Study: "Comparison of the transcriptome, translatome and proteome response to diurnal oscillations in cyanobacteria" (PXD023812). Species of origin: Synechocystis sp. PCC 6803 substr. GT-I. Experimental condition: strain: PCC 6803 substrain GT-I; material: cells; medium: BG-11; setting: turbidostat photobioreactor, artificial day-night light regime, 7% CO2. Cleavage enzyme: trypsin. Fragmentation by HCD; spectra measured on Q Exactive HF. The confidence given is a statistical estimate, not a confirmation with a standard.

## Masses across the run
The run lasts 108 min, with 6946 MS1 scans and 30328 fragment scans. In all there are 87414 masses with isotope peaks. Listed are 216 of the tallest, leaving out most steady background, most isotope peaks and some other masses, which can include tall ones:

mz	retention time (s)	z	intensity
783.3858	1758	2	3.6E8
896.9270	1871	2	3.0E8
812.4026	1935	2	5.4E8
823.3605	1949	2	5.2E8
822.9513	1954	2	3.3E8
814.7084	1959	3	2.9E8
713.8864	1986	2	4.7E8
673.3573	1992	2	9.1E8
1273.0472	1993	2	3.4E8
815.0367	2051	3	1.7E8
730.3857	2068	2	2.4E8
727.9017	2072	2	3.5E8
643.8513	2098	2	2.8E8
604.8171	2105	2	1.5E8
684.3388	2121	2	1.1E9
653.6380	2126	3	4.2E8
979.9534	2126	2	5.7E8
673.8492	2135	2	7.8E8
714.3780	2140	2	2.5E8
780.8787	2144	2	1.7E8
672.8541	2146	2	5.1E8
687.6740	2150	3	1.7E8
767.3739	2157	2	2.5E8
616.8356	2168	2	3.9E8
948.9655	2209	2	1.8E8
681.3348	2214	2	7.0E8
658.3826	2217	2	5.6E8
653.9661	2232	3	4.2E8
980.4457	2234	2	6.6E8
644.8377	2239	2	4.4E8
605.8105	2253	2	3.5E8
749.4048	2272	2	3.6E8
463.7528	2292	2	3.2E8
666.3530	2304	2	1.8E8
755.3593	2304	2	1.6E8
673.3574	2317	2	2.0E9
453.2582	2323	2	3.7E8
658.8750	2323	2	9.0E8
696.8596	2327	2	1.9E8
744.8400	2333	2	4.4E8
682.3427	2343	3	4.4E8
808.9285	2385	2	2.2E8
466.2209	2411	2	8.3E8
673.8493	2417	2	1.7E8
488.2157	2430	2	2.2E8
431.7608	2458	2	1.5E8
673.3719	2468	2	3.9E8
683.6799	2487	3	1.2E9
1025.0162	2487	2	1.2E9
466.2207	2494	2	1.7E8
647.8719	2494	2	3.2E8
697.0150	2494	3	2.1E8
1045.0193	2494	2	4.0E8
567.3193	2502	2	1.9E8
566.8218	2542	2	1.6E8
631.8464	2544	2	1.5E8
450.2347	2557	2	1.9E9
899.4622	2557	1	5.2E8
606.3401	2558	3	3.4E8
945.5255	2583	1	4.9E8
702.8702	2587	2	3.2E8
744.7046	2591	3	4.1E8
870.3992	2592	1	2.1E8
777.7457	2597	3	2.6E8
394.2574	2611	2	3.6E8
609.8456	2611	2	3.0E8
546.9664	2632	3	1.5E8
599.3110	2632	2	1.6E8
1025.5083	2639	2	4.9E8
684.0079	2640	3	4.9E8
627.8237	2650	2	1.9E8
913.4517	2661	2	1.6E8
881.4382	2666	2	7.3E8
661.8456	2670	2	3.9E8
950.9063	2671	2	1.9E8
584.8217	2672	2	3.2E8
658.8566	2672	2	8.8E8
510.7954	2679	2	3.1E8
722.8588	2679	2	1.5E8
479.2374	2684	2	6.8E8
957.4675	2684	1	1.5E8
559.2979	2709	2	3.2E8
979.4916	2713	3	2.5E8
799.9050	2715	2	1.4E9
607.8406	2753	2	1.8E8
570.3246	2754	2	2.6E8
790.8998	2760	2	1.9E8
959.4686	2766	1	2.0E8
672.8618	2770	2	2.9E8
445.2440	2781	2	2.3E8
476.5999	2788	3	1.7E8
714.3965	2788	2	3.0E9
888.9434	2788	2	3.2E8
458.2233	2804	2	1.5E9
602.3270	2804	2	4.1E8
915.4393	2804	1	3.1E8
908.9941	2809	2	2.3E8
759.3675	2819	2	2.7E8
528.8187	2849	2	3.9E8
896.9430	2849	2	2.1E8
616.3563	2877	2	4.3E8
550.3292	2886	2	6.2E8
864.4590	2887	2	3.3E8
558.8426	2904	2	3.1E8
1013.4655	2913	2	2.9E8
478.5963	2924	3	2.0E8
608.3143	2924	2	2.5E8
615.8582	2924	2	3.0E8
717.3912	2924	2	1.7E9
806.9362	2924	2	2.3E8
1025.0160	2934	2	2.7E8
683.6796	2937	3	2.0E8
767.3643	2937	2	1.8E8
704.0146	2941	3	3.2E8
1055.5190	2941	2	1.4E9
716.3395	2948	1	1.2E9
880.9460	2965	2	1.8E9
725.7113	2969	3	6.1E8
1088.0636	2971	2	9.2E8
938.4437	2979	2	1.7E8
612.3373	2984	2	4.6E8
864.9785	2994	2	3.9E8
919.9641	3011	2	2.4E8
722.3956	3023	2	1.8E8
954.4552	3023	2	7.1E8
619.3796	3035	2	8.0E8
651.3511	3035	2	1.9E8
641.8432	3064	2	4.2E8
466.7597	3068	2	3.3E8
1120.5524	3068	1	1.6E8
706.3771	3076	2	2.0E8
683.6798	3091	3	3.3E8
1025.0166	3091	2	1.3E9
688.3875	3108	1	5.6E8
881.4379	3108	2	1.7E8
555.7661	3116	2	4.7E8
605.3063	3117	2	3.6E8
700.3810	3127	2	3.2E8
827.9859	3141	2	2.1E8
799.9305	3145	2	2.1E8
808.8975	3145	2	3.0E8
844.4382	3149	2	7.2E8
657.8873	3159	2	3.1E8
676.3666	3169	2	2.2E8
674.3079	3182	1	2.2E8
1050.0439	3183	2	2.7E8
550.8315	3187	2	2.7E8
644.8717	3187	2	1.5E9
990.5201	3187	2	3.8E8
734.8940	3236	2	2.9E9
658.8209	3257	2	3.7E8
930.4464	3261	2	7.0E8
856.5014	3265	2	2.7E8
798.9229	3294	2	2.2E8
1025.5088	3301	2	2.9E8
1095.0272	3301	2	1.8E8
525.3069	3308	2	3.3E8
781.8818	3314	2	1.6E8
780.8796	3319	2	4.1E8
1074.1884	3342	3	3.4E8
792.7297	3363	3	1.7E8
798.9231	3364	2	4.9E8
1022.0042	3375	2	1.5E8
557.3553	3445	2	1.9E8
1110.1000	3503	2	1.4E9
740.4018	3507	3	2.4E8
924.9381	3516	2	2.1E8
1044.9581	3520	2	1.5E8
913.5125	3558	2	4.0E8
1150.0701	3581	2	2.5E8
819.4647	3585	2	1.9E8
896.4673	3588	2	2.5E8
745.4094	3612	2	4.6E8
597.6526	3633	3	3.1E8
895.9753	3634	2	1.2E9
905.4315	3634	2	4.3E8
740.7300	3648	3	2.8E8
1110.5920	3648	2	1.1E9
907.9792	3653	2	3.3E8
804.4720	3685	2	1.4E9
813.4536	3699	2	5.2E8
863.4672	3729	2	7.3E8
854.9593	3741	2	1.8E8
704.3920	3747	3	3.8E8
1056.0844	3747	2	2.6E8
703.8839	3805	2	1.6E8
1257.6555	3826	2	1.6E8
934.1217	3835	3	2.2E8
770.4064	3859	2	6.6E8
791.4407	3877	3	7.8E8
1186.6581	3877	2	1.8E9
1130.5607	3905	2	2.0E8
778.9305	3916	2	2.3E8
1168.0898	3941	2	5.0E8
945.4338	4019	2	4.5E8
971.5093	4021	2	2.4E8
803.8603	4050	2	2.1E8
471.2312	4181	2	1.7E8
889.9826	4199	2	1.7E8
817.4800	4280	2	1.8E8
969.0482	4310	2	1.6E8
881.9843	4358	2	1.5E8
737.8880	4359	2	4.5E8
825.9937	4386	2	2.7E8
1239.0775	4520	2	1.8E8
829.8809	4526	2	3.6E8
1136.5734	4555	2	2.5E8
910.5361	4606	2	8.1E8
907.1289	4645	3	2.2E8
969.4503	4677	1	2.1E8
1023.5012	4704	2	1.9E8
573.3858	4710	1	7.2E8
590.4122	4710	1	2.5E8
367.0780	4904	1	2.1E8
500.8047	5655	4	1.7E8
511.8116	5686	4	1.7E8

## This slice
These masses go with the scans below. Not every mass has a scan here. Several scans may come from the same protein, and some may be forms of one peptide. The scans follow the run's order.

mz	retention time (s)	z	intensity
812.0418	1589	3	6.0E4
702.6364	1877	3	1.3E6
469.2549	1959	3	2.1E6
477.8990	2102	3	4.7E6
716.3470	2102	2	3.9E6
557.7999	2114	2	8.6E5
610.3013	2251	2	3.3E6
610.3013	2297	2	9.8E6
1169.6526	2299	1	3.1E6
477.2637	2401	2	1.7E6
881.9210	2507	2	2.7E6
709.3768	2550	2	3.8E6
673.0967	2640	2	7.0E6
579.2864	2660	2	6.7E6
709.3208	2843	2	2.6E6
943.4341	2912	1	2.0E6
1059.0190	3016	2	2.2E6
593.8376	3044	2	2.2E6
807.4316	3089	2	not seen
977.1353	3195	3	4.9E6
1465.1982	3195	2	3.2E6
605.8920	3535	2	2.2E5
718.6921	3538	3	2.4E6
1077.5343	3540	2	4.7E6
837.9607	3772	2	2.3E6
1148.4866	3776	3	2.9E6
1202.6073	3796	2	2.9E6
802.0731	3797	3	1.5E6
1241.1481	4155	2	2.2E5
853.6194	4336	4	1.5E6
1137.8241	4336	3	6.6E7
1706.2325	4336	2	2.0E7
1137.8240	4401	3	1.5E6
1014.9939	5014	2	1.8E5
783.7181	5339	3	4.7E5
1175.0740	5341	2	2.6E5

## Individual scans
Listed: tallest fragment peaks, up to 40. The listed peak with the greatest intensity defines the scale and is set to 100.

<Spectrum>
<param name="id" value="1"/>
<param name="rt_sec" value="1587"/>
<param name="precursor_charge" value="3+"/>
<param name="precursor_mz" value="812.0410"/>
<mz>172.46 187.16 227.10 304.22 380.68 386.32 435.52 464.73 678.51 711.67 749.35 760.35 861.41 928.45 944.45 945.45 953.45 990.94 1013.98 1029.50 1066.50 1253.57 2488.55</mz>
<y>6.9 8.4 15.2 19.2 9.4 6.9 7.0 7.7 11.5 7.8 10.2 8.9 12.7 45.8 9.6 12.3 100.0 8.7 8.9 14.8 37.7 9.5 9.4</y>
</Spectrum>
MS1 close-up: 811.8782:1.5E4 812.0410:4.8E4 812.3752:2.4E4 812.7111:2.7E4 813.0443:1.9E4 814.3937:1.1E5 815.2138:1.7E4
Leading candidate: STNPEPSPEIESHTPAPASQRN[+0.9840]S (0.75); STNPEPSPEIESHTPAPASQ[+0.9840]RNS (0.10)
The peaks do not settle the modification site.
Protein: Cation or drug efflux system protein (slr2131, P73998)
Fragment assignments, taking the likeliest candidate: 760.35 -> y7 | 380.68 -> y7^2 | 928.45 -> y9 | 464.73 -> y9^2 | 1029.50 -> y10 | 1253.57 -> y12 | 861.41 -> y16^2 | 953.45 -> y18^2 | 1066.50 -> y20^2 | 749.35 -> y21^3 | 944.45 -> y18-H2O^2 | 227.10 -> PE internal

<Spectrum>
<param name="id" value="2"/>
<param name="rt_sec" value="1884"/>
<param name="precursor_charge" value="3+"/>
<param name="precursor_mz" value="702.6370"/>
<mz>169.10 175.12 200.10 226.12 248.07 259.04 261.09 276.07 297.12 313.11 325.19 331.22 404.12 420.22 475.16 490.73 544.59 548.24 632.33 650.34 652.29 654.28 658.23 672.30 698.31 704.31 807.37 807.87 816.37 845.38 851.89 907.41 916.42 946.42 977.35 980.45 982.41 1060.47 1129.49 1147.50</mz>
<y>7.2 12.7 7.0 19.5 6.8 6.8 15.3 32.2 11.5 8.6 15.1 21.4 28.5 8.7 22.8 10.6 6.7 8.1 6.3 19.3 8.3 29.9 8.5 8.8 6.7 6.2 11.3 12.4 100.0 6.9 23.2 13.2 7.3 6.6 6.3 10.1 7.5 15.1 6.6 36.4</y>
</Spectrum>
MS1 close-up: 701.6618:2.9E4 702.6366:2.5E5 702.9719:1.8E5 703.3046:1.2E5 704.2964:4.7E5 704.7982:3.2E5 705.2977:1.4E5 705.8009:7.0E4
Leading candidate: DC[+57.0215]QAPQVPDDGTGN[+0.9840]GFDRR (0.95)
Protein: Slr0816 protein (slr0816, P74049)
Fragment assignments: 175.12 -> y1 | 331.22 -> y2 | 650.34 -> y5 | 980.45 -> y9 | 490.73 -> y9^2 | 548.24 -> y10^2 | 654.28 -> y12^2 | 816.37 -> y15^2 | 851.89 -> y16^2 | 276.07 -> b2 | 404.12 -> b3 | 475.16 -> b4 | 632.33 -> y5-H2O | 807.37 -> y15-H2O^2 | 807.87 -> y15-NH3^2 | 907.41 -> y17-NH3^2 | 248.07 -> a2 | 169.10 -> AP internal | 200.10 -> QA internal | 226.12 -> PQ internal | 325.19 -> PQV internal | 652.29 -> PQVPDD internal

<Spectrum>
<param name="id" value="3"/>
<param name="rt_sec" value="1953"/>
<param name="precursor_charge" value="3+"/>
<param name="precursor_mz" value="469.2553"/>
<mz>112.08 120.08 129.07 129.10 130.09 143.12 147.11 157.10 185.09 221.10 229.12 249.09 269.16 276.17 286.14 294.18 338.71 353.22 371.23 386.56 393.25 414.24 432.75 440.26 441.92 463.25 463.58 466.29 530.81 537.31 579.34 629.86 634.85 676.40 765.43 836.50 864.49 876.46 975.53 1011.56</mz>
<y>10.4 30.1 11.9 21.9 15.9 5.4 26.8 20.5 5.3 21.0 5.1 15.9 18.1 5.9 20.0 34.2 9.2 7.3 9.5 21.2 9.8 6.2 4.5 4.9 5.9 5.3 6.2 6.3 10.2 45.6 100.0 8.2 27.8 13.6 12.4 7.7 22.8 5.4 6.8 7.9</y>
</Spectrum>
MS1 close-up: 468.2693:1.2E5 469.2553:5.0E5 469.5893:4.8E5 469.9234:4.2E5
Leading candidate: M[+15.9949]TPERVPSVVFK (0.99)
Protein: Peroxiredoxin sll1621 (sll1621, P73728)
Fragment assignments: 147.11 -> y1 | 294.18 -> y2 | 393.25 -> y3 | 676.40 -> y6 | 338.71 -> y6^2 | 466.29 -> y8^2 | 530.81 -> y9^2 | 579.34 -> y10^2 | 386.56 -> y10^3 | 629.86 -> y11^2 | 249.09 -> b2 | 129.10 -> y1-H2O | 130.09 -> y1-NH3 | 276.17 -> y2-H2O | 185.09 -> b2-CH4SO | 221.10 -> a2 | 463.25 -> precursor-H2O^3 | 463.58 -> precursor-NH3^3 | 440.26 -> RVPS internal | 120.08 -> imm(F)

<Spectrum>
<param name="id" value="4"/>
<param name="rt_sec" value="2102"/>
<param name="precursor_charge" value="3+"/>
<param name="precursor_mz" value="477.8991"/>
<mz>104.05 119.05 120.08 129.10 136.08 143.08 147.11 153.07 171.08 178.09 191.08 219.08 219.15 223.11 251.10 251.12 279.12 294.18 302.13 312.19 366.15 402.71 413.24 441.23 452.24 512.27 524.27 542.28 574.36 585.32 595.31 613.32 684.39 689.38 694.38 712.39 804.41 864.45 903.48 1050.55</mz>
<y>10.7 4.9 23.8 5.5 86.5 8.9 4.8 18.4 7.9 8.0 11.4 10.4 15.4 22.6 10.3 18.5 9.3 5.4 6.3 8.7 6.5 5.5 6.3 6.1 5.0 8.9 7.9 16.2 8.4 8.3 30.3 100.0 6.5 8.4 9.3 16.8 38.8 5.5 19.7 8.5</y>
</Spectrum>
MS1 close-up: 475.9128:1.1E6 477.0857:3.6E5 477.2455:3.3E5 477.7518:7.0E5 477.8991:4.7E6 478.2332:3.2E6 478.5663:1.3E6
Leading candidate: YSMFVN[+0.9840]DGKIEK (0.99)
Protein: Peroxiredoxin sll1621 (sll1621, P73728)
Fragment assignments: 147.11 -> y1 | 574.36 -> y5 | 689.38 -> y6 | 804.41 -> y7 | 402.71 -> y7^2 | 903.48 -> y8 | 452.24 -> y8^2 | 1050.55 -> y9 | 251.10 -> b2 | 129.10 -> y1-H2O | 223.11 -> a2 | 191.08 -> SM-CO internal | 219.08 -> SM internal | 251.12 -> MF-CO internal | 279.12 -> MF internal | 366.15 -> SMF internal | 104.05 -> imm(M) | 120.08 -> imm(F) | 136.08 -> imm(Y)

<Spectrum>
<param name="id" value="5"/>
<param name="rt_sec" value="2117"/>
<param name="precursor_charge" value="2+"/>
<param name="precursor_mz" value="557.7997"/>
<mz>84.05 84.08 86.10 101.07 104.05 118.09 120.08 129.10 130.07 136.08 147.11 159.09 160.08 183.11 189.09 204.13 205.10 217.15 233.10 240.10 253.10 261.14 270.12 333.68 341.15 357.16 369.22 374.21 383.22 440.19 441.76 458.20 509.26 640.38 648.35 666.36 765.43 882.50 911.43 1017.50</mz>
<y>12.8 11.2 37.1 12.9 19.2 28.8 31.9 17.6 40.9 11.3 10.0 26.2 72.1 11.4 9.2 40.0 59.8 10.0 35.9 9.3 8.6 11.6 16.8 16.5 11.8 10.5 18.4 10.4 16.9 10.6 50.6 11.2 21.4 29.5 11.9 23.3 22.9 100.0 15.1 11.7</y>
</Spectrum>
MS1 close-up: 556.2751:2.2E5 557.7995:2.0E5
Leading candidate: MTPERVPSVV (0.30)
Protein: Peroxiredoxin sll1621 (sll1621, P73728), if the peptide is right
Fragment assignments: 118.09 -> y1 | 217.15 -> y2 | 882.50 -> y8 | 441.76 -> y8^2 | 233.10 -> b2 | 205.10 -> a2 | 666.36 -> PERVPS internal | 84.05 -> imm(E-H2O) | 104.05 -> imm(M)

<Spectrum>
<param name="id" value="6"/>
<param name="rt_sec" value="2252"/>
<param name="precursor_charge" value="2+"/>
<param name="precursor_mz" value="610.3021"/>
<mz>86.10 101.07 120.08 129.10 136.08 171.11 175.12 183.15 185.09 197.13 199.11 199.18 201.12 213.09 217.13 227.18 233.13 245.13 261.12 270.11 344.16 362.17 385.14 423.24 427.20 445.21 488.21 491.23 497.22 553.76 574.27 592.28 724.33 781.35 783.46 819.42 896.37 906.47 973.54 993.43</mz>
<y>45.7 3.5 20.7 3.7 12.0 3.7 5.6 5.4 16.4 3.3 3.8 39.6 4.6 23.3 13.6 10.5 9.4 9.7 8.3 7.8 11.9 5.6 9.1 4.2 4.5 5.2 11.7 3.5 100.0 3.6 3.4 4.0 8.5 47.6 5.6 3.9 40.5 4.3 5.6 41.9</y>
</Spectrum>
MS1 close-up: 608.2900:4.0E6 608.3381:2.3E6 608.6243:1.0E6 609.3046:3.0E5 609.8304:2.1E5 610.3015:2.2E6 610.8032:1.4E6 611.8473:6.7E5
Leading candidate: LLPDGN[+0.9840]GEFTR (0.95)
Protein: Peroxiredoxin sll1621 (sll1621, P73728)
Fragment assignments: 175.12 -> y1 | 423.24 -> y3 | 724.33 -> y6 | 781.35 -> y7 | 896.37 -> y8 | 993.43 -> y9 | 497.22 -> y9^2 | 553.76 -> y10^2 | 227.18 -> b2 | 592.28 -> y5-NH3 | 488.21 -> y9-H2O^2 | 199.18 -> a2 | 185.09 -> PD-CO internal | 213.09 -> PD internal | 270.11 -> PDG internal | 385.14 -> PDGN[+0.9840] internal | 86.10 -> imm(L/I) | 120.08 -> imm(F)

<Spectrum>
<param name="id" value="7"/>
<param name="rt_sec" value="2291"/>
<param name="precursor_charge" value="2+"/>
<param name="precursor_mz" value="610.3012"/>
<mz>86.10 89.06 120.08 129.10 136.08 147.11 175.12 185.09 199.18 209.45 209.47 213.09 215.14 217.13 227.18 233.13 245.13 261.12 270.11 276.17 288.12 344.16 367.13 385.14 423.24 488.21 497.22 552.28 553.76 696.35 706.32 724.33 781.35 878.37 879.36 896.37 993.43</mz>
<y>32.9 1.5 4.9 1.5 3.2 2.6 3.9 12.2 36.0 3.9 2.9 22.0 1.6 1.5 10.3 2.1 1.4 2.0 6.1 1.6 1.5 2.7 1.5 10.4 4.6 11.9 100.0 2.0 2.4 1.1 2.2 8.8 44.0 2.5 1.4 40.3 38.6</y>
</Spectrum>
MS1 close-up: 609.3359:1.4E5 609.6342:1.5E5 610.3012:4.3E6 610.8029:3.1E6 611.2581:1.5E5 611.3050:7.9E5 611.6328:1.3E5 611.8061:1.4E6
Same precursor as scan 6. The peaks in common include that scan's y1, y3, y6, y7, y8, y9, y9^2 and y10^2.
Leading candidate: LLPDGN[+0.9840]GEFTR (0.95)
Protein: Peroxiredoxin sll1621 (sll1621, P73728)
Fragment assignments: 175.12 -> y1 | 276.17 -> y2 | 423.24 -> y3 | 552.28 -> y4 | 724.33 -> y6 | 781.35 -> y7 | 896.37 -> y8 | 993.43 -> y9 | 497.22 -> y9^2 | 553.76 -> y10^2 | 227.18 -> b2 | 706.32 -> y6-H2O | 878.37 -> y8-H2O | 488.21 -> y9-H2O^2 | 199.18 -> a2 | 185.09 -> PD-CO internal | 213.09 -> PD internal | 270.11 -> PDG internal | 385.14 -> PDGN[+0.9840] internal | 86.10 -> imm(L/I) | 120.08 -> imm(F)

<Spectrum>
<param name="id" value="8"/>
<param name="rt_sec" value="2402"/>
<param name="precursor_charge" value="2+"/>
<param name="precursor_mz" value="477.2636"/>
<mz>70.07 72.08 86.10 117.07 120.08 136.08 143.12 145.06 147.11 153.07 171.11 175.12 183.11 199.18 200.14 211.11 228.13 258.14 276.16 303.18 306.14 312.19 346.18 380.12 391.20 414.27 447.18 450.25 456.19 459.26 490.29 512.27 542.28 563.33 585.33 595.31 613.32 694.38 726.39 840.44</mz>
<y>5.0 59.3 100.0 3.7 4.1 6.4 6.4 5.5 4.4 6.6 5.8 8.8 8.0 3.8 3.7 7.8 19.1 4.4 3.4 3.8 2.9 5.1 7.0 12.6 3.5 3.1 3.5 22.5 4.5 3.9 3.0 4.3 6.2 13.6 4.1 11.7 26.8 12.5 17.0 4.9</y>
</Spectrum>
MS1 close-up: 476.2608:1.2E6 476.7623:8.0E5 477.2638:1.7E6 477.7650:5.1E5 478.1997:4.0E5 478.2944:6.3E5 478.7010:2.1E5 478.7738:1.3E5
Leading candidate: LNYLFQR (0.99)
Protein: PatA subfamily (sll1291, P73176)
Fragment assignments: 175.12 -> y1 | 303.18 -> y2 | 450.25 -> y3 | 563.33 -> y4 | 726.39 -> y5 | 840.44 -> y6 | 228.13 -> b2 | 391.20 -> b3 | 211.11 -> b2-NH3 | 200.14 -> a2 | 86.10 -> imm(L/I) | 120.08 -> imm(F) | 136.08 -> imm(Y)

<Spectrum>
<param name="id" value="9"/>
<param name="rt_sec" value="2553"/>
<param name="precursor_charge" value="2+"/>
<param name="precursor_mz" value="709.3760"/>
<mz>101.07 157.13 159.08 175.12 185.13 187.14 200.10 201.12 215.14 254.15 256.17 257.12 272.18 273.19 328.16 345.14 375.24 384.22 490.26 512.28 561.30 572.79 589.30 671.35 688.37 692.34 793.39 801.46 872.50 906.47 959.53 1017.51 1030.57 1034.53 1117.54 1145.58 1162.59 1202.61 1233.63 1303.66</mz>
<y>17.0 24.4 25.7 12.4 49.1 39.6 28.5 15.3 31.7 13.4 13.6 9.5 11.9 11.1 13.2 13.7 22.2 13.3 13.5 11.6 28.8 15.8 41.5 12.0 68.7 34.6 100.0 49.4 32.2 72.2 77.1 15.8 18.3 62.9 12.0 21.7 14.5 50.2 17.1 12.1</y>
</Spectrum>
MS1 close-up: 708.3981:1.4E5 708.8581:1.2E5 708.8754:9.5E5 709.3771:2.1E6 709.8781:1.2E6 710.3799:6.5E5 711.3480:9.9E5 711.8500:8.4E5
Leading candidate: LAAQQLTMADLSR (0.99)
Protein: Cation or drug efflux system protein (slr2131, P73998)
Fragment assignments: 175.12 -> y1 | 375.24 -> y3 | 490.26 -> y4 | 561.30 -> y5 | 692.34 -> y6 | 793.39 -> y7 | 906.47 -> y8 | 1034.53 -> y9 | 1162.59 -> y10 | 1233.63 -> y11 | 185.13 -> b2 | 256.17 -> b3 | 384.22 -> b4 | 512.28 -> b5 | 1017.51 -> y9-NH3 | 572.79 -> y10-H2O^2 | 157.13 -> a2 | 187.14 -> LT-CO internal | 200.10 -> AQ internal | 201.12 -> LS internal | 215.14 -> LT internal | 257.12 -> QQ internal | 328.16 -> AQQ internal | 101.07 -> imm(Q)

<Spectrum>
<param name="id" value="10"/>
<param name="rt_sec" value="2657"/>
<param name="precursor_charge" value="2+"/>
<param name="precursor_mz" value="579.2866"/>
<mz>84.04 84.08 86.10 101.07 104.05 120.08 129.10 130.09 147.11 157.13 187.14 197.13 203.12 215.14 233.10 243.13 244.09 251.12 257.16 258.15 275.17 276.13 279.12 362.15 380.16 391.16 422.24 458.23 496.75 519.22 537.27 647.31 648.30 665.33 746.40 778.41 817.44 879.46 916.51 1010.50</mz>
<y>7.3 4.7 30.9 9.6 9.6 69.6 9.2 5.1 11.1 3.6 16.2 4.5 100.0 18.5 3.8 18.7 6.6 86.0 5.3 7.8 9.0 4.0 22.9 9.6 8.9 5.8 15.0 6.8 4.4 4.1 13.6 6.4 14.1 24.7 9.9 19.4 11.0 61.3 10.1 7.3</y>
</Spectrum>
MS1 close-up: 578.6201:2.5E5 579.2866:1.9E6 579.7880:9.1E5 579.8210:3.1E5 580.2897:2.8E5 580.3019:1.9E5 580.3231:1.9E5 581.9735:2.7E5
Leading candidate: FMTIQDFQK (0.99)
Protein: Ssl2781 protein (ssl2781, P73945)
Fragment assignments: 147.11 -> y1 | 275.17 -> y2 | 422.24 -> y3 | 537.27 -> y4 | 665.33 -> y5 | 778.41 -> y6 | 879.46 -> y7 | 1010.50 -> y8 | 279.12 -> b2 | 380.16 -> b3 | 129.10 -> y1-H2O | 130.09 -> y1-NH3 | 257.16 -> y2-H2O | 258.15 -> y2-NH3 | 647.31 -> y5-H2O | 648.30 -> y5-NH3 | 496.75 -> y8-H2O^2 | 362.15 -> b3-H2O | 251.12 -> a2 | 187.14 -> TI-CO internal | 197.13 -> TI-H2O internal | 215.14 -> TI internal | 233.10 -> MT internal | 244.09 -> QD internal | 276.13 -> FQ internal | 391.16 -> QDF internal | 458.23 -> TIQD internal | 519.22 -> QDFQ internal | 84.04 -> imm(Q-NH3) | 84.08 -> imm(K-NH3) | 86.10 -> imm(L/I) | 101.07 -> imm(Q) | 104.05 -> imm(M) | 120.08 -> imm(F)

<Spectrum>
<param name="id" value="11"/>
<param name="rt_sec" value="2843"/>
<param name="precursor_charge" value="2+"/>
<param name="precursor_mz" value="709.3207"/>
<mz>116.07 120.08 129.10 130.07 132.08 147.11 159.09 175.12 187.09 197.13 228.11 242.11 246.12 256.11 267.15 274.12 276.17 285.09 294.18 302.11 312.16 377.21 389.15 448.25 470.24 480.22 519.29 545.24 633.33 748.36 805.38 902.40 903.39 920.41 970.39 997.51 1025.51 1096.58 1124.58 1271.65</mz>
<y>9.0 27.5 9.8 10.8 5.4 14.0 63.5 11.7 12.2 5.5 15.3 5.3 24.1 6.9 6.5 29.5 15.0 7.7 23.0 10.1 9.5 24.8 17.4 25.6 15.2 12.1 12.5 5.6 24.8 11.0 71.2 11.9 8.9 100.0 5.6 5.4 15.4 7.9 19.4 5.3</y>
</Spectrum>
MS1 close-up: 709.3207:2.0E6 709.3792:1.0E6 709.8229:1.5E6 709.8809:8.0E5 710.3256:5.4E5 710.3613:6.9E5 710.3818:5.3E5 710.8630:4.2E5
Leading candidate: [-17.0265]-QISWDGDNAATTR (0.99)
Protein: Glutamyl-tRNA(Gln) amidotransferase subunit C (gatC, Q55450)
Fragment assignments: 175.12 -> y1 | 276.17 -> y2 | 377.21 -> y3 | 448.25 -> y4 | 519.29 -> y5 | 633.33 -> y6 | 748.36 -> y7 | 805.38 -> y8 | 920.41 -> y9 | 312.16 -> b3 | 970.39 -> b9 | 902.40 -> y9-H2O | 903.39 -> y9-NH3 | 545.24 -> y10-NH3^2 | 480.22 -> b4-H2O | 197.13 -> a2 | 246.12 -> SW-CO internal | 256.11 -> SW-H2O internal | 274.12 -> SW internal | 302.11 -> WD internal | 389.15 -> SWD internal | 159.09 -> imm(W)

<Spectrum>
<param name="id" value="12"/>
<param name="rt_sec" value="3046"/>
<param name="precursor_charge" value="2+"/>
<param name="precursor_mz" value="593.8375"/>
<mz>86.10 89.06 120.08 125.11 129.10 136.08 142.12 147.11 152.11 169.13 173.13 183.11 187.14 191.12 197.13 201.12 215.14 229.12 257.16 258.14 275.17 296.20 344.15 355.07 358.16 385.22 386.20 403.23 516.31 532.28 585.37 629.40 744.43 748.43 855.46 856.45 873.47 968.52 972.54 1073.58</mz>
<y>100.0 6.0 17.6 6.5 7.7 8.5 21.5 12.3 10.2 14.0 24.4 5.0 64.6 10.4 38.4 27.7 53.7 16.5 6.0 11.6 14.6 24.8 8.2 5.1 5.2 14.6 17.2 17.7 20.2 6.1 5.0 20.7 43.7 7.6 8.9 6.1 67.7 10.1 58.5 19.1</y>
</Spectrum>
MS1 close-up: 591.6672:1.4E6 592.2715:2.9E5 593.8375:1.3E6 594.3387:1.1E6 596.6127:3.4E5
Leading candidate: LTVEDLLQQK (0.99)
Protein: Slr0086 protein (slr0086, Q55807)
Fragment assignments: 147.11 -> y1 | 275.17 -> y2 | 403.23 -> y3 | 516.31 -> y4 | 629.40 -> y5 | 744.43 -> y6 | 873.47 -> y7 | 972.54 -> y8 | 1073.58 -> y9 | 215.14 -> b2 | 129.10 -> y1-H2O | 257.16 -> y2-H2O | 258.14 -> y2-NH3 | 385.22 -> y3-H2O | 386.20 -> y3-NH3 | 855.46 -> y7-H2O | 856.45 -> y7-NH3 | 197.13 -> b2-H2O | 296.20 -> b3-H2O | 187.14 -> a2 | 173.13 -> TV-CO internal | 183.11 -> TV-H2O internal | 201.12 -> TV internal | 229.12 -> VE internal | 344.15 -> VED internal | 358.16 -> EDL internal | 86.10 -> imm(L/I)

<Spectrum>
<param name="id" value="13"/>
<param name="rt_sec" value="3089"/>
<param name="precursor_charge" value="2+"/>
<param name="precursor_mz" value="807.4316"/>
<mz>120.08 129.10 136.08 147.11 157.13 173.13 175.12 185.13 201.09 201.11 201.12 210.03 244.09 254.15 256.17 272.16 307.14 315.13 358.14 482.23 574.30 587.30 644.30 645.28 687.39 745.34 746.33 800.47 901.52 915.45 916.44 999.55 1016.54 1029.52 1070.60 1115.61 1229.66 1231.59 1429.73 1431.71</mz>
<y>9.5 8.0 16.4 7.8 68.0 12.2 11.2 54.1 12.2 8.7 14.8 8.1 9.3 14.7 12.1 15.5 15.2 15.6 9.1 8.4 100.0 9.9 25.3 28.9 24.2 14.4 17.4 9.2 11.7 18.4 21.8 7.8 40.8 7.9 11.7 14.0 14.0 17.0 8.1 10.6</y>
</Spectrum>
Leading candidate: AIAENVDTILPGLC[+57.0215]K (0.99)
Protein: PatA subfamily (sll1291, P73176)
Fragment assignments: 147.11 -> y1 | 307.14 -> y2 | 574.30 -> y5 | 687.39 -> y6 | 800.47 -> y7 | 901.52 -> y8 | 1016.54 -> y9 | 1115.61 -> y10 | 1229.66 -> y11 | 1429.73 -> y13 | 185.13 -> b2 | 256.17 -> b3 | 129.10 -> y1-H2O | 482.23 -> b5-NH3 | 157.13 -> a2 | 201.09 -> AE internal | 244.09 -> EN internal | 315.13 -> AEN internal

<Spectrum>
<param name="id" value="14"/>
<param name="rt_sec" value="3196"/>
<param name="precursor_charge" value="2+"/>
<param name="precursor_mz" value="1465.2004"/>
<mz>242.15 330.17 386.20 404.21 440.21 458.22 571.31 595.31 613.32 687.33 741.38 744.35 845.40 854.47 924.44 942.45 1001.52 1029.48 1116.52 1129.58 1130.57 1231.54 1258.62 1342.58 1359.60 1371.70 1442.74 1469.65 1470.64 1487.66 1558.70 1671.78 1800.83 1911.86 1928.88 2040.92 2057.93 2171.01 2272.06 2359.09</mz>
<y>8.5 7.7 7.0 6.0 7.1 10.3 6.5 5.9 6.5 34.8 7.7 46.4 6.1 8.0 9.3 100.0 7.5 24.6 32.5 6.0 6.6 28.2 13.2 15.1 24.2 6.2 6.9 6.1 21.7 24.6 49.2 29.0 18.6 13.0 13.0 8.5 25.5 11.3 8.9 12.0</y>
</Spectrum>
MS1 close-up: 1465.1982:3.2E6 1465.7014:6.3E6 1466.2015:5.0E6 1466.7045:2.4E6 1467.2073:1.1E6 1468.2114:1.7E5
Leading candidate: LQSELSTLEQELAQQDSSPTGPGEEQK (0.99)
Protein: Slr1686 protein (slr1686, P74282)
Fragment assignments: 404.21 -> y3 | 687.33 -> y6 | 744.35 -> y7 | 845.40 -> y8 | 942.45 -> y9 | 1029.48 -> y10 | 1116.52 -> y11 | 1231.54 -> y12 | 1359.60 -> y13 | 1487.66 -> y14 | 1558.70 -> y15 | 1671.78 -> y16 | 1800.83 -> y17 | 1928.88 -> y18 | 2057.93 -> y19 | 2171.01 -> y20 | 2272.06 -> y21 | 2359.09 -> y22 | 242.15 -> b2 | 458.22 -> b4 | 571.31 -> b5 | 1001.52 -> b9 | 1129.58 -> b10 | 1258.62 -> b11 | 1371.70 -> b12 | 1442.74 -> b13 | 386.20 -> y3-H2O | 924.44 -> y9-H2O | 1342.58 -> y13-NH3 | 1469.65 -> y14-H2O | 1470.64 -> y14-NH3 | 1911.86 -> y18-NH3 | 2040.92 -> y19-NH3 | 440.21 -> b4-H2O | 741.38 -> b7-H2O | 854.47 -> b8-H2O | 330.17 -> SEL internal

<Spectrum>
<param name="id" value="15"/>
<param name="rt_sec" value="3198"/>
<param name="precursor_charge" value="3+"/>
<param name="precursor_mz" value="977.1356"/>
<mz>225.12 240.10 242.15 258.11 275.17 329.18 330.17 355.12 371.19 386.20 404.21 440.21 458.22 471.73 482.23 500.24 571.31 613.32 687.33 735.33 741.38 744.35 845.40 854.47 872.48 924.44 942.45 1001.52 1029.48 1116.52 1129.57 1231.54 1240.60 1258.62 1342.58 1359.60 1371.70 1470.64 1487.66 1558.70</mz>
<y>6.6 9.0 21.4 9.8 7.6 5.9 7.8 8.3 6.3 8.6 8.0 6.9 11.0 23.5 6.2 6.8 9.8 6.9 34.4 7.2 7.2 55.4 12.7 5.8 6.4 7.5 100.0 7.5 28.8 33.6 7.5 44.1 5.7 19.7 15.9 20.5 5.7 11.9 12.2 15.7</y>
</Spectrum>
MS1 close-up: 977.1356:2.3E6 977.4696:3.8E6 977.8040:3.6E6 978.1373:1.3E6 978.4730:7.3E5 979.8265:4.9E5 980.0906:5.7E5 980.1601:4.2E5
The same neutral mass as scan 14, in a different charge state and at about the same time. The peaks in common include scan 14's y8, y9, y10, y11, y12, y13, y14 and y15.
Leading candidate: LQSELSTLEQELAQQDSSPTGPGEEQK (0.99)
Protein: Slr1686 protein (slr1686, P74282)
Fragment assignments: 275.17 -> y2 | 404.21 -> y3 | 687.33 -> y6 | 744.35 -> y7 | 845.40 -> y8 | 942.45 -> y9 | 471.73 -> y9^2 | 1029.48 -> y10 | 1116.52 -> y11 | 1231.54 -> y12 | 1359.60 -> y13 | 1487.66 -> y14 | 1558.70 -> y15 | 242.15 -> b2 | 329.18 -> b3 | 458.22 -> b4 | 571.31 -> b5 | 872.48 -> b8 | 1001.52 -> b9 | 1129.57 -> b10 | 1258.62 -> b11 | 1371.70 -> b12 | 386.20 -> y3-H2O | 924.44 -> y9-H2O | 1342.58 -> y13-NH3 | 1470.64 -> y14-NH3 | 735.33 -> y14-H2O^2 | 225.12 -> b2-NH3 | 440.21 -> b4-H2O | 741.38 -> b7-H2O | 854.47 -> b8-H2O | 1240.60 -> b11-H2O | 240.10 -> EQ-H2O internal | 258.11 -> EQ internal | 330.17 -> SEL internal | 371.19 -> LEQ internal | 500.24 -> LEQE internal

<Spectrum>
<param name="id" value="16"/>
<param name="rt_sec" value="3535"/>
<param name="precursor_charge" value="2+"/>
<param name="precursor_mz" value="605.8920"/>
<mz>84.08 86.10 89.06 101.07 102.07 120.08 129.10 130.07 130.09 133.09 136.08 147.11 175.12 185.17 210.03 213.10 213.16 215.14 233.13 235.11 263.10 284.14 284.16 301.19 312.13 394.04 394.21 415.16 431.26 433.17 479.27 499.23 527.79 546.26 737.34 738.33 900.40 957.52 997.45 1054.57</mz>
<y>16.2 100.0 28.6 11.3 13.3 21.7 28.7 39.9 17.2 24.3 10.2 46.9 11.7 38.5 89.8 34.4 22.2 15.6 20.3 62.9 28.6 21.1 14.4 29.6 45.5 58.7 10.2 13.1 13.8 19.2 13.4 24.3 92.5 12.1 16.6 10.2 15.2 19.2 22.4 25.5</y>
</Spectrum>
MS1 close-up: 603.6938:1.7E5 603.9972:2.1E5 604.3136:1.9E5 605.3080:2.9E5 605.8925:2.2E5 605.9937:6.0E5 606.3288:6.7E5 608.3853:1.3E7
Leading candidate: AAITLTLLLPGK (0.60)
Protein: Slr1686 protein (slr1686, P74282), if the peptide is right
Fragment assignments: 147.11 -> y1 | 301.19 -> y3 | 129.10 -> y1-H2O | 130.09 -> y1-NH3 | 284.16 -> y3-NH3 | 84.08 -> imm(K-NH3) | 86.10 -> imm(L/I)

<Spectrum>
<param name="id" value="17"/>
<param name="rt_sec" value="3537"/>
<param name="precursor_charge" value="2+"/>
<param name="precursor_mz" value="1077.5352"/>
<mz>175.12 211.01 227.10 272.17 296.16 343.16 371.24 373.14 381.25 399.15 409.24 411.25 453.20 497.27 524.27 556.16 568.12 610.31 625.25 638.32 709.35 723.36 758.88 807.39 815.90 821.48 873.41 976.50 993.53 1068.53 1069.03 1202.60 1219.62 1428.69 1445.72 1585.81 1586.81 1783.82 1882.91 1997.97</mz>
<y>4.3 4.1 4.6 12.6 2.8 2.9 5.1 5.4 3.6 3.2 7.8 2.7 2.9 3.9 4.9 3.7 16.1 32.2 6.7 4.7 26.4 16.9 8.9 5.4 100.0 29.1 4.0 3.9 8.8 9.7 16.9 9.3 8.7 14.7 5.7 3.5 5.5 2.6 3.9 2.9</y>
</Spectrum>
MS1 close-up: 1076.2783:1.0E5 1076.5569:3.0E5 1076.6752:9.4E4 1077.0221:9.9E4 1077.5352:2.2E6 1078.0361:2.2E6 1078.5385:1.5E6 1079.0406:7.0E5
Leading candidate: [-17.0265]-QALLDNAPEPEGDFFRVPR (0.99)
Protein: Glutamyl-tRNA(Gln) amidotransferase subunit C (gatC, Q55450)
Fragment assignments: 175.12 -> y1 | 272.17 -> y2 | 371.24 -> y3 | 821.48 -> y6 | 993.53 -> y8 | 1219.62 -> y10 | 610.31 -> y10^2 | 1445.72 -> y12 | 723.36 -> y12^2 | 758.88 -> y13^2 | 815.90 -> y14^2 | 873.41 -> y15^2 | 296.16 -> b3 | 409.24 -> b4 | 524.27 -> b5 | 638.32 -> b6 | 709.35 -> b7 | 1783.82 -> b16 | 1882.91 -> b17 | 976.50 -> y8-NH3 | 1202.60 -> y10-NH3 | 1428.69 -> y12-NH3 | 807.39 -> y14-NH3^2 | 381.25 -> a4 | 1068.53 -> precursor-H2O^2 | 1069.03 -> precursor-NH3^2 | 227.10 -> PE internal | 343.16 -> LDN internal | 399.15 -> PEGD internal | 453.20 -> PEPE internal | 625.25 -> PEPEGD internal

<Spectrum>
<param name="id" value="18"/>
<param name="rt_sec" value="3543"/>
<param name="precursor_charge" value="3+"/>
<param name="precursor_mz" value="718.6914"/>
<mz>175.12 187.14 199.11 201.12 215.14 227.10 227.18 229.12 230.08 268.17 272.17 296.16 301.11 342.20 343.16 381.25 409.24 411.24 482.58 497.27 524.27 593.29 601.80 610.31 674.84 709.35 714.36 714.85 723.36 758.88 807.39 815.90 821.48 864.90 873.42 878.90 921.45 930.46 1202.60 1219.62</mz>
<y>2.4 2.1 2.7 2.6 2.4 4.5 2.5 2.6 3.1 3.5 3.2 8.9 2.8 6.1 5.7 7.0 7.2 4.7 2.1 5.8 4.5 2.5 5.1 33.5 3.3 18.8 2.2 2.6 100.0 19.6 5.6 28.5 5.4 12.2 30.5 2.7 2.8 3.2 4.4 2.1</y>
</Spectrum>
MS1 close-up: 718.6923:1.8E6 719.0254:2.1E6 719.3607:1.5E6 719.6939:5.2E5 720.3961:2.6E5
Same neutral mass as scan 17, at another charge and at about the same time. Shared peaks include that scan's y2, y6, y10, y10^2, y12^2, y13^2, y14^2 and y15^2.
Leading candidate: [-17.0265]-QALLDNAPEPEGDFFRVPR (0.99)
Protein: Glutamyl-tRNA(Gln) amidotransferase subunit C (gatC, Q55450)
Fragment assignments: 175.12 -> y1 | 272.17 -> y2 | 821.48 -> y6 | 411.24 -> y6^2 | 497.27 -> y8^2 | 1219.62 -> y10 | 610.31 -> y10^2 | 674.84 -> y11^2 | 723.36 -> y12^2 | 758.88 -> y13^2 | 815.90 -> y14^2 | 873.42 -> y15^2 | 296.16 -> b3 | 409.24 -> b4 | 524.27 -> b5 | 709.35 -> b7 | 1202.60 -> y10-NH3 | 601.80 -> y10-NH3^2 | 714.36 -> y12-H2O^2 | 714.85 -> y12-NH3^2 | 807.39 -> y14-NH3^2 | 864.90 -> y15-NH3^2 | 921.45 -> y16-NH3^2 | 268.17 -> a3 | 381.25 -> a4 | 199.11 -> PE-CO internal | 201.12 -> LD-CO internal | 227.10 -> PE internal | 227.18 -> LL internal | 229.12 -> LD internal | 230.08 -> DN internal | 301.11 -> DNA internal | 342.20 -> LLD internal | 343.16 -> LDN internal

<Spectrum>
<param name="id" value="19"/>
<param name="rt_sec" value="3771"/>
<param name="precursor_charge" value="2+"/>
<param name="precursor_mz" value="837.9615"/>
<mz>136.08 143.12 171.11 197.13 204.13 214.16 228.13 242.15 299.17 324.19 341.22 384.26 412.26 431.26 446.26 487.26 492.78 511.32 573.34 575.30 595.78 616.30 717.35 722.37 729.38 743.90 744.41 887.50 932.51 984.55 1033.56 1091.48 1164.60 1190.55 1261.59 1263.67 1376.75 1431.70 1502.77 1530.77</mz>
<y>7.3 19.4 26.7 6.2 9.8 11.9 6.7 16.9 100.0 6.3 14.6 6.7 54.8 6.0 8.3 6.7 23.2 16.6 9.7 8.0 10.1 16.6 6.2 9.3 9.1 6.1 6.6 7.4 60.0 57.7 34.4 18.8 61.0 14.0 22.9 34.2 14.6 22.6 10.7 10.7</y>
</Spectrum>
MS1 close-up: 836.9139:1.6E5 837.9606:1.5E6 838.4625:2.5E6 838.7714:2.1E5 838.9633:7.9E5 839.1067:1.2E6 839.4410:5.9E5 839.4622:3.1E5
Leading candidate: AVQLVMTPLFEEIGK (0.99)
Protein: Sll0981 protein (sll0981, P73153)
Fragment assignments: 204.13 -> y2 | 446.26 -> y4 | 575.30 -> y5 | 722.37 -> y6 | 932.51 -> y8 | 1033.56 -> y9 | 1164.60 -> y10 | 1263.67 -> y11 | 1376.75 -> y12 | 171.11 -> b2 | 299.17 -> b3 | 412.26 -> b4 | 511.32 -> b5 | 743.90 -> y13-H2O^2 | 143.12 -> a2 | 384.26 -> a4 | 214.16 -> QL-CO internal | 228.13 -> VQ internal | 242.15 -> QL internal | 341.22 -> VQL internal | 487.26 -> PLFE internal | 616.30 -> PLFEE internal | 729.38 -> PLFEEI internal | 744.41 -> y13-H2O^2 isotope

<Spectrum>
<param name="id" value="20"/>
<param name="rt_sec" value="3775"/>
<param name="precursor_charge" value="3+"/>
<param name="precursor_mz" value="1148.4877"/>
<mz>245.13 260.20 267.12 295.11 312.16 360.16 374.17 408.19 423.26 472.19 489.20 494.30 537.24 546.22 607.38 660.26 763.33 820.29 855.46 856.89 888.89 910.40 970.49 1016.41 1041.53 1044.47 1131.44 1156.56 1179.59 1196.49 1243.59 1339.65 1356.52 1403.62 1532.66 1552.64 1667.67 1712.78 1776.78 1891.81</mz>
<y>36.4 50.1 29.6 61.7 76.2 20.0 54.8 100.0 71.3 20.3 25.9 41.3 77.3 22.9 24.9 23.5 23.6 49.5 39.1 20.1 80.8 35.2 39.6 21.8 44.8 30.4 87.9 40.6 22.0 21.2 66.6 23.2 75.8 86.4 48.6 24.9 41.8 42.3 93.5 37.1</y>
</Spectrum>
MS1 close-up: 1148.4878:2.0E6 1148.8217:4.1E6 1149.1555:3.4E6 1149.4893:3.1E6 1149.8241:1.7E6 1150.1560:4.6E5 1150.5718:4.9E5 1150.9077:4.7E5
Leading candidate: M[+15.9949]FIEPEFGDNC[+57.0215]PVDPFEC[+57.0215]SDADTM[+15.9949]LAYLK (0.99)
Protein: Peroxiredoxin sll1621 (sll1621, P73728)
Fragment assignments: 260.20 -> y2 | 423.26 -> y3 | 494.30 -> y4 | 607.38 -> y5 | 855.46 -> y7 | 970.49 -> y8 | 1041.53 -> y9 | 1156.56 -> y10 | 1243.59 -> y11 | 1403.62 -> y12 | 1532.66 -> y13 | 1776.78 -> y15 | 888.89 -> y15^2 | 1891.81 -> y16 | 1044.47 -> y18^2 | 295.11 -> b2 | 408.19 -> b3 | 537.24 -> b4 | 763.33 -> b6 | 910.40 -> b7 | 1196.49 -> b10 | 1356.52 -> b11 | 1552.64 -> b13 | 1667.67 -> b14 | 1179.59 -> y11-CH4SO | 1712.78 -> y15-CH4SO | 856.89 -> y15-CH4SO^2 | 267.12 -> a2 | 245.13 -> PF internal | 312.16 -> PVD internal | 360.16 -> DPF internal | 374.17 -> PEF internal | 472.19 -> C[+57.0215]PVD internal | 489.20 -> DPFE internal | 546.22 -> PEFGD internal | 660.26 -> PEFGDN internal

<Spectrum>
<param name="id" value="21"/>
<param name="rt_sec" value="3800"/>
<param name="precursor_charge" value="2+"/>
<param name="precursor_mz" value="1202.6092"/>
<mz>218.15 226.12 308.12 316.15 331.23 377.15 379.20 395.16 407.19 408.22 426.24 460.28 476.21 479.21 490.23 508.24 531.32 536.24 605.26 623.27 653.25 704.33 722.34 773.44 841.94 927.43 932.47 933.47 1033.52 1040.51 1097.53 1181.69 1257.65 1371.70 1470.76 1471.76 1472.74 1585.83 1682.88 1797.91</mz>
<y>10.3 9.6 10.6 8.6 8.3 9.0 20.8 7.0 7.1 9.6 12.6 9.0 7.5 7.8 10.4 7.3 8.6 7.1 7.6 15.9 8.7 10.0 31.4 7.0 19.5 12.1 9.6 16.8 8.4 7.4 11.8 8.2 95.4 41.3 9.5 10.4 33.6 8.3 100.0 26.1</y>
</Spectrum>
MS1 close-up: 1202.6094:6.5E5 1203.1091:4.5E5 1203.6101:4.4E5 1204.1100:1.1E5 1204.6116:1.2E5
Leading candidate: VSGYSLDPLTNPNLC[+57.0215]ELAEIAK (0.99)
Protein: CDP-glucose-4,6-dehydratase (rfbG, P72886)
Fragment assignments: 218.15 -> y2 | 331.23 -> y3 | 460.28 -> y4 | 531.32 -> y5 | 773.44 -> y7 | 933.47 -> y8 | 1257.65 -> y11 | 1371.70 -> y12 | 1472.74 -> y13 | 1585.83 -> y14 | 1682.88 -> y15 | 841.94 -> y15^2 | 1797.91 -> y16 | 407.19 -> b4 | 722.34 -> b7 | 932.47 -> b9 | 1033.52 -> b10 | 226.12 -> b3-H2O | 476.21 -> b5-H2O | 704.33 -> b7-H2O | 379.20 -> a4 | 308.12 -> SGY internal | 316.15 -> SLD internal | 395.16 -> SGYS internal | 426.24 -> PLTN internal | 479.21 -> YSLD internal

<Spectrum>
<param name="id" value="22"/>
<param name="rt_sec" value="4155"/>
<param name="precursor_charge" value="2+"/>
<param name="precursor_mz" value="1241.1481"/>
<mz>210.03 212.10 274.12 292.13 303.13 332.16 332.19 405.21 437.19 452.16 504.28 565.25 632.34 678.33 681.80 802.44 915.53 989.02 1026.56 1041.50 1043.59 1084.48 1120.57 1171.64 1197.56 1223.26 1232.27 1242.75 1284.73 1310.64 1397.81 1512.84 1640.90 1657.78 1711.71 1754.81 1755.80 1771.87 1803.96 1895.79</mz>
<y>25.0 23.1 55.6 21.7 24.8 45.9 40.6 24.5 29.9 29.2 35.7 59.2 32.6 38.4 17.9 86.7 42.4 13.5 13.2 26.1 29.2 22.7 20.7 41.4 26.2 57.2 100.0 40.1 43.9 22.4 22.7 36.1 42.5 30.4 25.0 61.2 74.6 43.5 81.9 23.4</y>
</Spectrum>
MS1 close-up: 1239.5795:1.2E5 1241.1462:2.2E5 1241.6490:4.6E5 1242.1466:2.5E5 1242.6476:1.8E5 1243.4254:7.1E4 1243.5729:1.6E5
Leading candidate: IC[+57.0215]YQIYQDLLQQLGLQTAGGAK (0.99)
Protein: Ap-4-A phosphorylase II (sll0509, Q55478)
Fragment assignments: 332.19 -> y4 | 504.28 -> y6 | 632.34 -> y7 | 802.44 -> y9 | 915.53 -> y10 | 1043.59 -> y11 | 1171.64 -> y12 | 1284.73 -> y13 | 1397.81 -> y14 | 1512.84 -> y15 | 1640.90 -> y16 | 1803.96 -> y17 | 274.12 -> b2 | 437.19 -> b3 | 565.25 -> b4 | 678.33 -> b5 | 1084.48 -> b8 | 1197.56 -> b9 | 1310.64 -> b10 | 1026.56 -> y11-NH3 | 292.13 -> YQ internal | 405.21 -> YQI internal | 452.16 -> C[+57.0215]YQ internal

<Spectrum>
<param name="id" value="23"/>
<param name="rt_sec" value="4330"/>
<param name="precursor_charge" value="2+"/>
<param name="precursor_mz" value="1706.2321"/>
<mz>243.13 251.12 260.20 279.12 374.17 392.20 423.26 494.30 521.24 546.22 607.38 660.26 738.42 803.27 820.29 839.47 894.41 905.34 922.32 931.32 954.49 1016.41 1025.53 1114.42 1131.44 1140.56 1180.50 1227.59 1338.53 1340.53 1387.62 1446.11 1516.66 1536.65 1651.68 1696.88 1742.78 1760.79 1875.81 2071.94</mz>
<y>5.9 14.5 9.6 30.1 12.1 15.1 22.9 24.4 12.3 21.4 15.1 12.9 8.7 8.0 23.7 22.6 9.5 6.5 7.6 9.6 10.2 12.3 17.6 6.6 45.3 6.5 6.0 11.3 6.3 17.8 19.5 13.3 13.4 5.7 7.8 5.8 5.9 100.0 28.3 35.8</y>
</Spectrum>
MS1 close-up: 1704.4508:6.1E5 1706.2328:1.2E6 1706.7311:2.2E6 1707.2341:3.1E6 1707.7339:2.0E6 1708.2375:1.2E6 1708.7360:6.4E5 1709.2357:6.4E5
Relative to scan 20, the neutral mass is about 31.99 Da lighter. Shared peaks include that scan's y2, y3, y4 and y5.
Leading candidate: MFIEPEFGDNC[+57.0215]PVDPFEC[+57.0215]SDADTMLAYLK (0.99)
Protein: Peroxiredoxin sll1621 (sll1621, P73728)
Fragment assignments: 260.20 -> y2 | 423.26 -> y3 | 494.30 -> y4 | 607.38 -> y5 | 738.42 -> y6 | 839.47 -> y7 | 954.49 -> y8 | 1025.53 -> y9 | 1140.56 -> y10 | 1227.59 -> y11 | 1387.62 -> y12 | 1516.66 -> y13 | 1760.79 -> y15 | 1875.81 -> y16 | 2071.94 -> y18 | 1446.11 -> y25^2 | 279.12 -> b2 | 392.20 -> b3 | 521.24 -> b4 | 894.41 -> b7 | 1180.50 -> b10 | 1340.53 -> b11 | 1536.65 -> b13 | 1651.68 -> b14 | 1742.78 -> y15-H2O | 251.12 -> a2 | 243.13 -> IE internal | 374.17 -> PEF internal | 546.22 -> PEFGD internal | 660.26 -> PEFGDN internal

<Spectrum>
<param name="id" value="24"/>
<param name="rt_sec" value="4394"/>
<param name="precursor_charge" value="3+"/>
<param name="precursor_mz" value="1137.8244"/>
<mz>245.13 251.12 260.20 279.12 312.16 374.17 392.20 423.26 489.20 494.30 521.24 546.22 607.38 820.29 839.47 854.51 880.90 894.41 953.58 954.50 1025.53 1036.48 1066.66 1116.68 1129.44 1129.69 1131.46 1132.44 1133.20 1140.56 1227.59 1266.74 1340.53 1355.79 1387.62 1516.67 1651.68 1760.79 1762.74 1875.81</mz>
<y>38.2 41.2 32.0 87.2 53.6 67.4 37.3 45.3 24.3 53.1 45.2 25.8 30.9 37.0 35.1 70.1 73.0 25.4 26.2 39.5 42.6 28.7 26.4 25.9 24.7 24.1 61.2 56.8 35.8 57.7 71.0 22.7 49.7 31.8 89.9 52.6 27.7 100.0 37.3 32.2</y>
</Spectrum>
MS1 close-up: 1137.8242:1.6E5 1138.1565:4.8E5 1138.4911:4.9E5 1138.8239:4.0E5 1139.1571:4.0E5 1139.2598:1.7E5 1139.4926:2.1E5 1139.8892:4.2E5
The same neutral mass as scan 23, at another charge. Shared peaks include that scan's y8, y9, y10, y11, y12, y13, y15 and y16.
Leading candidate: MFIEPEFGDNC[+57.0215]PVDPFEC[+57.0215]SDADTMLAYLK (0.99)
Protein: Peroxiredoxin sll1621 (sll1621, P73728)
Fragment assignments: 260.20 -> y2 | 423.26 -> y3 | 494.30 -> y4 | 607.38 -> y5 | 839.47 -> y7 | 954.50 -> y8 | 1025.53 -> y9 | 1140.56 -> y10 | 1227.59 -> y11 | 1387.62 -> y12 | 1516.67 -> y13 | 1760.79 -> y15 | 880.90 -> y15^2 | 1875.81 -> y16 | 1036.48 -> y18^2 | 279.12 -> b2 | 392.20 -> b3 | 521.24 -> b4 | 894.41 -> b7 | 1340.53 -> b11 | 1651.68 -> b14 | 251.12 -> a2 | 245.13 -> PF internal | 312.16 -> PVD internal | 374.17 -> PEF internal | 489.20 -> DPFE internal | 546.22 -> PEFGD internal

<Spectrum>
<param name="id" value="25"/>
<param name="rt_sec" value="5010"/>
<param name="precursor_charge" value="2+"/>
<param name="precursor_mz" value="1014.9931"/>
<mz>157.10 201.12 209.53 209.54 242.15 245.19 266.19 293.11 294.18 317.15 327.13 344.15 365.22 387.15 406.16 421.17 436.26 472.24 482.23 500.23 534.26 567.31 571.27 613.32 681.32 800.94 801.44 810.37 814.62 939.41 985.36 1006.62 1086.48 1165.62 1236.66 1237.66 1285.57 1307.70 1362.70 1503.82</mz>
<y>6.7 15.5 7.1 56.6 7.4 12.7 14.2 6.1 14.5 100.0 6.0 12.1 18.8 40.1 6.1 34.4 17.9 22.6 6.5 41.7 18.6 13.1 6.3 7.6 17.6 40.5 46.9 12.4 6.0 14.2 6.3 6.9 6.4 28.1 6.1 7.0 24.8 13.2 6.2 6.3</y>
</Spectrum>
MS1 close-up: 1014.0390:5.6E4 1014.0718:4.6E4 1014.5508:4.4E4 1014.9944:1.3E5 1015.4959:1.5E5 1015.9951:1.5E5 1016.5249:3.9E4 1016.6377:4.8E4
Leading candidate: YEQLFEEFQALGVDDII (0.99)
Protein: Peroxiredoxin sll1621 (sll1621, P73728)
Fragment assignments: 245.19 -> y2 | 293.11 -> b2 | 421.17 -> b3 | 534.26 -> b4 | 681.32 -> b5 | 810.37 -> b6 | 939.41 -> b7 | 1086.48 -> b8 | 1285.57 -> b10 | 613.32 -> y6-H2O | 242.15 -> ALG internal | 344.15 -> DDI internal | 387.15 -> GVDD internal | 406.16 -> FEE internal

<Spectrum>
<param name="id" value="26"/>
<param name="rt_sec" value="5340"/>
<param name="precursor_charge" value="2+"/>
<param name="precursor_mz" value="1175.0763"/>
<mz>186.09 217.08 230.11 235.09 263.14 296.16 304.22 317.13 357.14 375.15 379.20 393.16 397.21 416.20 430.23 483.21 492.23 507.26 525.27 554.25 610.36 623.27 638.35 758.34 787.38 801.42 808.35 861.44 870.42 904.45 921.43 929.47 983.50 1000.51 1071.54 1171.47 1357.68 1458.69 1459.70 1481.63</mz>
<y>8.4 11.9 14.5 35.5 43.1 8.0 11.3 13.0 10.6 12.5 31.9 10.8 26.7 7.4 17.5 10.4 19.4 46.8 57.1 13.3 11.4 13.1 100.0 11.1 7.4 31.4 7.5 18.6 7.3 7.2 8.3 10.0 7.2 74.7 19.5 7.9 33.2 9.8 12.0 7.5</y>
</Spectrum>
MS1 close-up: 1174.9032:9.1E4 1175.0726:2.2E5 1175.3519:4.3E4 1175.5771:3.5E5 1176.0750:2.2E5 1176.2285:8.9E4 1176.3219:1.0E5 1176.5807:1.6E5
Leading candidate: [-17.0265]-QALTQIYQAASQAALGQMVGTSE (0.99)
Protein: Slr1429 protein (slr1429, P74538)
Fragment assignments: 235.09 -> y2 | 393.16 -> y4 | 492.23 -> y5 | 623.27 -> y6 | 808.35 -> y8 | 921.43 -> y9 | 296.16 -> b3 | 397.21 -> b4 | 525.27 -> b5 | 638.35 -> b6 | 801.42 -> b7 | 929.47 -> b8 | 1000.51 -> b9 | 1071.54 -> b10 | 1357.68 -> b13 | 217.08 -> y2-H2O | 375.15 -> y4-H2O | 379.20 -> b4-H2O | 507.26 -> b5-H2O | 610.36 -> a6 | 186.09 -> GQ internal | 230.11 -> TQ internal | 317.13 -> GQM internal | 416.20 -> GQMV internal

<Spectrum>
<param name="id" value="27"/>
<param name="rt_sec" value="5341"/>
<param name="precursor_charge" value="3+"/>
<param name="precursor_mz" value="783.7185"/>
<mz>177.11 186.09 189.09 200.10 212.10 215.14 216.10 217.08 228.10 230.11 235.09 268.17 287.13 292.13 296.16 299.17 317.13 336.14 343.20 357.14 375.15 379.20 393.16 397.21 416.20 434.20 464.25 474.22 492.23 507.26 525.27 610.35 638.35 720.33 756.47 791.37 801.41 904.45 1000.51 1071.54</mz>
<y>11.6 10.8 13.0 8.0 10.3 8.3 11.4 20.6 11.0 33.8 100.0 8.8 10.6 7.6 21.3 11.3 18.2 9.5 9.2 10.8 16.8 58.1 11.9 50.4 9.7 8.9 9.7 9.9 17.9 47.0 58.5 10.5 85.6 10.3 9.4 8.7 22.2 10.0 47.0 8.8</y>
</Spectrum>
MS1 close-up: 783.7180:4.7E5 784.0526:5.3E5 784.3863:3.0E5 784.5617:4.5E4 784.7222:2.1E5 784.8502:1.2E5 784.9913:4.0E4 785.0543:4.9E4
The same neutral mass as scan 26, at another charge and at about the same time. Shared peaks include that scan's b5, b6, b7, b9, b10, y2, y4 and y5.
Leading candidate: [-17.0265]-QALTQIYQAASQAALGQMVGTSE (0.99)
Protein: Slr1429 protein (slr1429, P74538)
Fragment assignments: 235.09 -> y2 | 336.14 -> y3 | 393.16 -> y4 | 492.23 -> y5 | 296.16 -> b3 | 397.21 -> b4 | 525.27 -> b5 | 638.35 -> b6 | 801.41 -> b7 | 1000.51 -> b9 | 1071.54 -> b10 | 217.08 -> y2-H2O | 375.15 -> y4-H2O | 474.22 -> y5-H2O | 379.20 -> b4-H2O | 507.26 -> b5-H2O | 268.17 -> a3 | 610.35 -> a6 | 186.09 -> GQ internal | 189.09 -> TS internal | 200.10 -> QA internal | 212.10 -> TQ-H2O internal | 215.14 -> LT internal | 216.10 -> SQ internal | 230.11 -> TQ internal | 287.13 -> ASQ internal | 292.13 -> YQ internal | 299.17 -> LGQ internal | 317.13 -> GQM internal | 343.20 -> LTQ internal | 416.20 -> GQMV internal | 434.20 -> YQAA internal

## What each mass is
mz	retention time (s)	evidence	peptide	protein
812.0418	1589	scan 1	STNPEPSPEIESHTPAPASQRN[+0.9840]S (site uncertain)	Cation or drug efflux system protein (P73998)
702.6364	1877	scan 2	DC[+57.0215]QAPQVPDDGTGN[+0.9840]GFDRR	Slr0816 protein (P74049)
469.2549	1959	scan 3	M[+15.9949]TPERVPSVVFK	sll1621
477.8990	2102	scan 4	YSMFVN[+0.9840]DGKIEK	sll1621
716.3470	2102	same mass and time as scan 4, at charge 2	YSMFVN[+0.9840]DGKIEK	sll1621
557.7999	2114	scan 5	MTPERVPSVV (only a guess)	sll1621, if the peptide is right
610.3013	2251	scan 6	LLPDGN[+0.9840]GEFTR	sll1621
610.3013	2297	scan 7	LLPDGN[+0.9840]GEFTR	sll1621
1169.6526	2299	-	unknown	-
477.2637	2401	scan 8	LNYLFQR	PatA subfamily (P73176)
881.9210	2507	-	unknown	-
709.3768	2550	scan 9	LAAQQLTMADLSR	Cation or drug efflux system protein (P73998)
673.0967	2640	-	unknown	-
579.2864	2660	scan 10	FMTIQDFQK	Ssl2781 protein (P73945)
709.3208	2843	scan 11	[-17.0265]-QISWDGDNAATTR	gatC
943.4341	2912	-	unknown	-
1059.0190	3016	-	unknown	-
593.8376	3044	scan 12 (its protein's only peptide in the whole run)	LTVEDLLQQK	Slr0086 protein (Q55807) (rests on one peptide)
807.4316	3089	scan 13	AIAENVDTILPGLC[+57.0215]K	PatA subfamily (P73176)
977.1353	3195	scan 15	LQSELSTLEQELAQQDSSPTGPGEEQK	Slr1686 protein (P74282)
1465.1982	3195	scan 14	LQSELSTLEQELAQQDSSPTGPGEEQK	Slr1686 protein (P74282)
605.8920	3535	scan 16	AAITLTLLLPGK (uncertain)	Slr1686 protein (P74282), if the peptide is right
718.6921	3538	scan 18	[-17.0265]-QALLDNAPEPEGDFFRVPR	gatC
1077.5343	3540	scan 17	[-17.0265]-QALLDNAPEPEGDFFRVPR	gatC
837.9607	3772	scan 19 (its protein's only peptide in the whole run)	AVQLVMTPLFEEIGK	Sll0981 protein (P73153) (rests on one peptide)
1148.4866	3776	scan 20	M[+15.9949]FIEPEFGDNC[+57.0215]PVDPFEC[+57.0215]SDADTM[+15.9949]LAYLK	sll1621
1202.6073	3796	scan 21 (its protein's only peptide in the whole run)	VSGYSLDPLTNPNLC[+57.0215]ELAEIAK	rfbG (rests on one peptide)
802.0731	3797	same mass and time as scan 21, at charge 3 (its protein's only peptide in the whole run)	VSGYSLDPLTNPNLC[+57.0215]ELAEIAK	rfbG (rests on one peptide)
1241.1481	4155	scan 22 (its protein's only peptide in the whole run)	IC[+57.0215]YQIYQDLLQQLGLQTAGGAK	Ap-4-A phosphorylase II (Q55478) (rests on one peptide)
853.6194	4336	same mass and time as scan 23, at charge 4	MFIEPEFGDNC[+57.0215]PVDPFEC[+57.0215]SDADTMLAYLK	sll1621
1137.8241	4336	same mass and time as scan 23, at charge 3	MFIEPEFGDNC[+57.0215]PVDPFEC[+57.0215]SDADTMLAYLK	sll1621
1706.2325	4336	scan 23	MFIEPEFGDNC[+57.0215]PVDPFEC[+57.0215]SDADTMLAYLK	sll1621
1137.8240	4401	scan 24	MFIEPEFGDNC[+57.0215]PVDPFEC[+57.0215]SDADTMLAYLK	sll1621
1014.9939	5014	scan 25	YEQLFEEFQALGVDDII	sll1621
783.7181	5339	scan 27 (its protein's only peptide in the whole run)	[-17.0265]-QALTQIYQAASQAALGQMVGTSE	Slr1429 protein (P74538) (rests on one peptide)
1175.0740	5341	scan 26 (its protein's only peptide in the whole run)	[-17.0265]-QALTQIYQAASQAALGQMVGTSE	Slr1429 protein (P74538) (rests on one peptide)

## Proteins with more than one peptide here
- Scans 1 and 9: 2 peptides of Cation or drug efflux system protein (slr2131, P73998). These scans cover residues 195-207 and 1039-1061 of its 1061 residues.
- Scans 3, 4, 6, 7, 20, 23, 24 and 25: 5 peptides of Peroxiredoxin sll1621 (sll1621, P73728). These scans cover residues 1-12, 63-79, 103-113 and 133-173 of its 189 residues. Scan 5 may belong here too.
- Scans 8 and 13: 2 peptides of PatA subfamily (sll1291, P73176). These scans cover residues 92-98 and 200-214 of its 401 residues.
- Scans 11, 17 and 18: 2 peptides of Glutamyl-tRNA(Gln) amidotransferase subunit C (gatC, Q55450). These scans cover residues 66-97 of its 104 residues.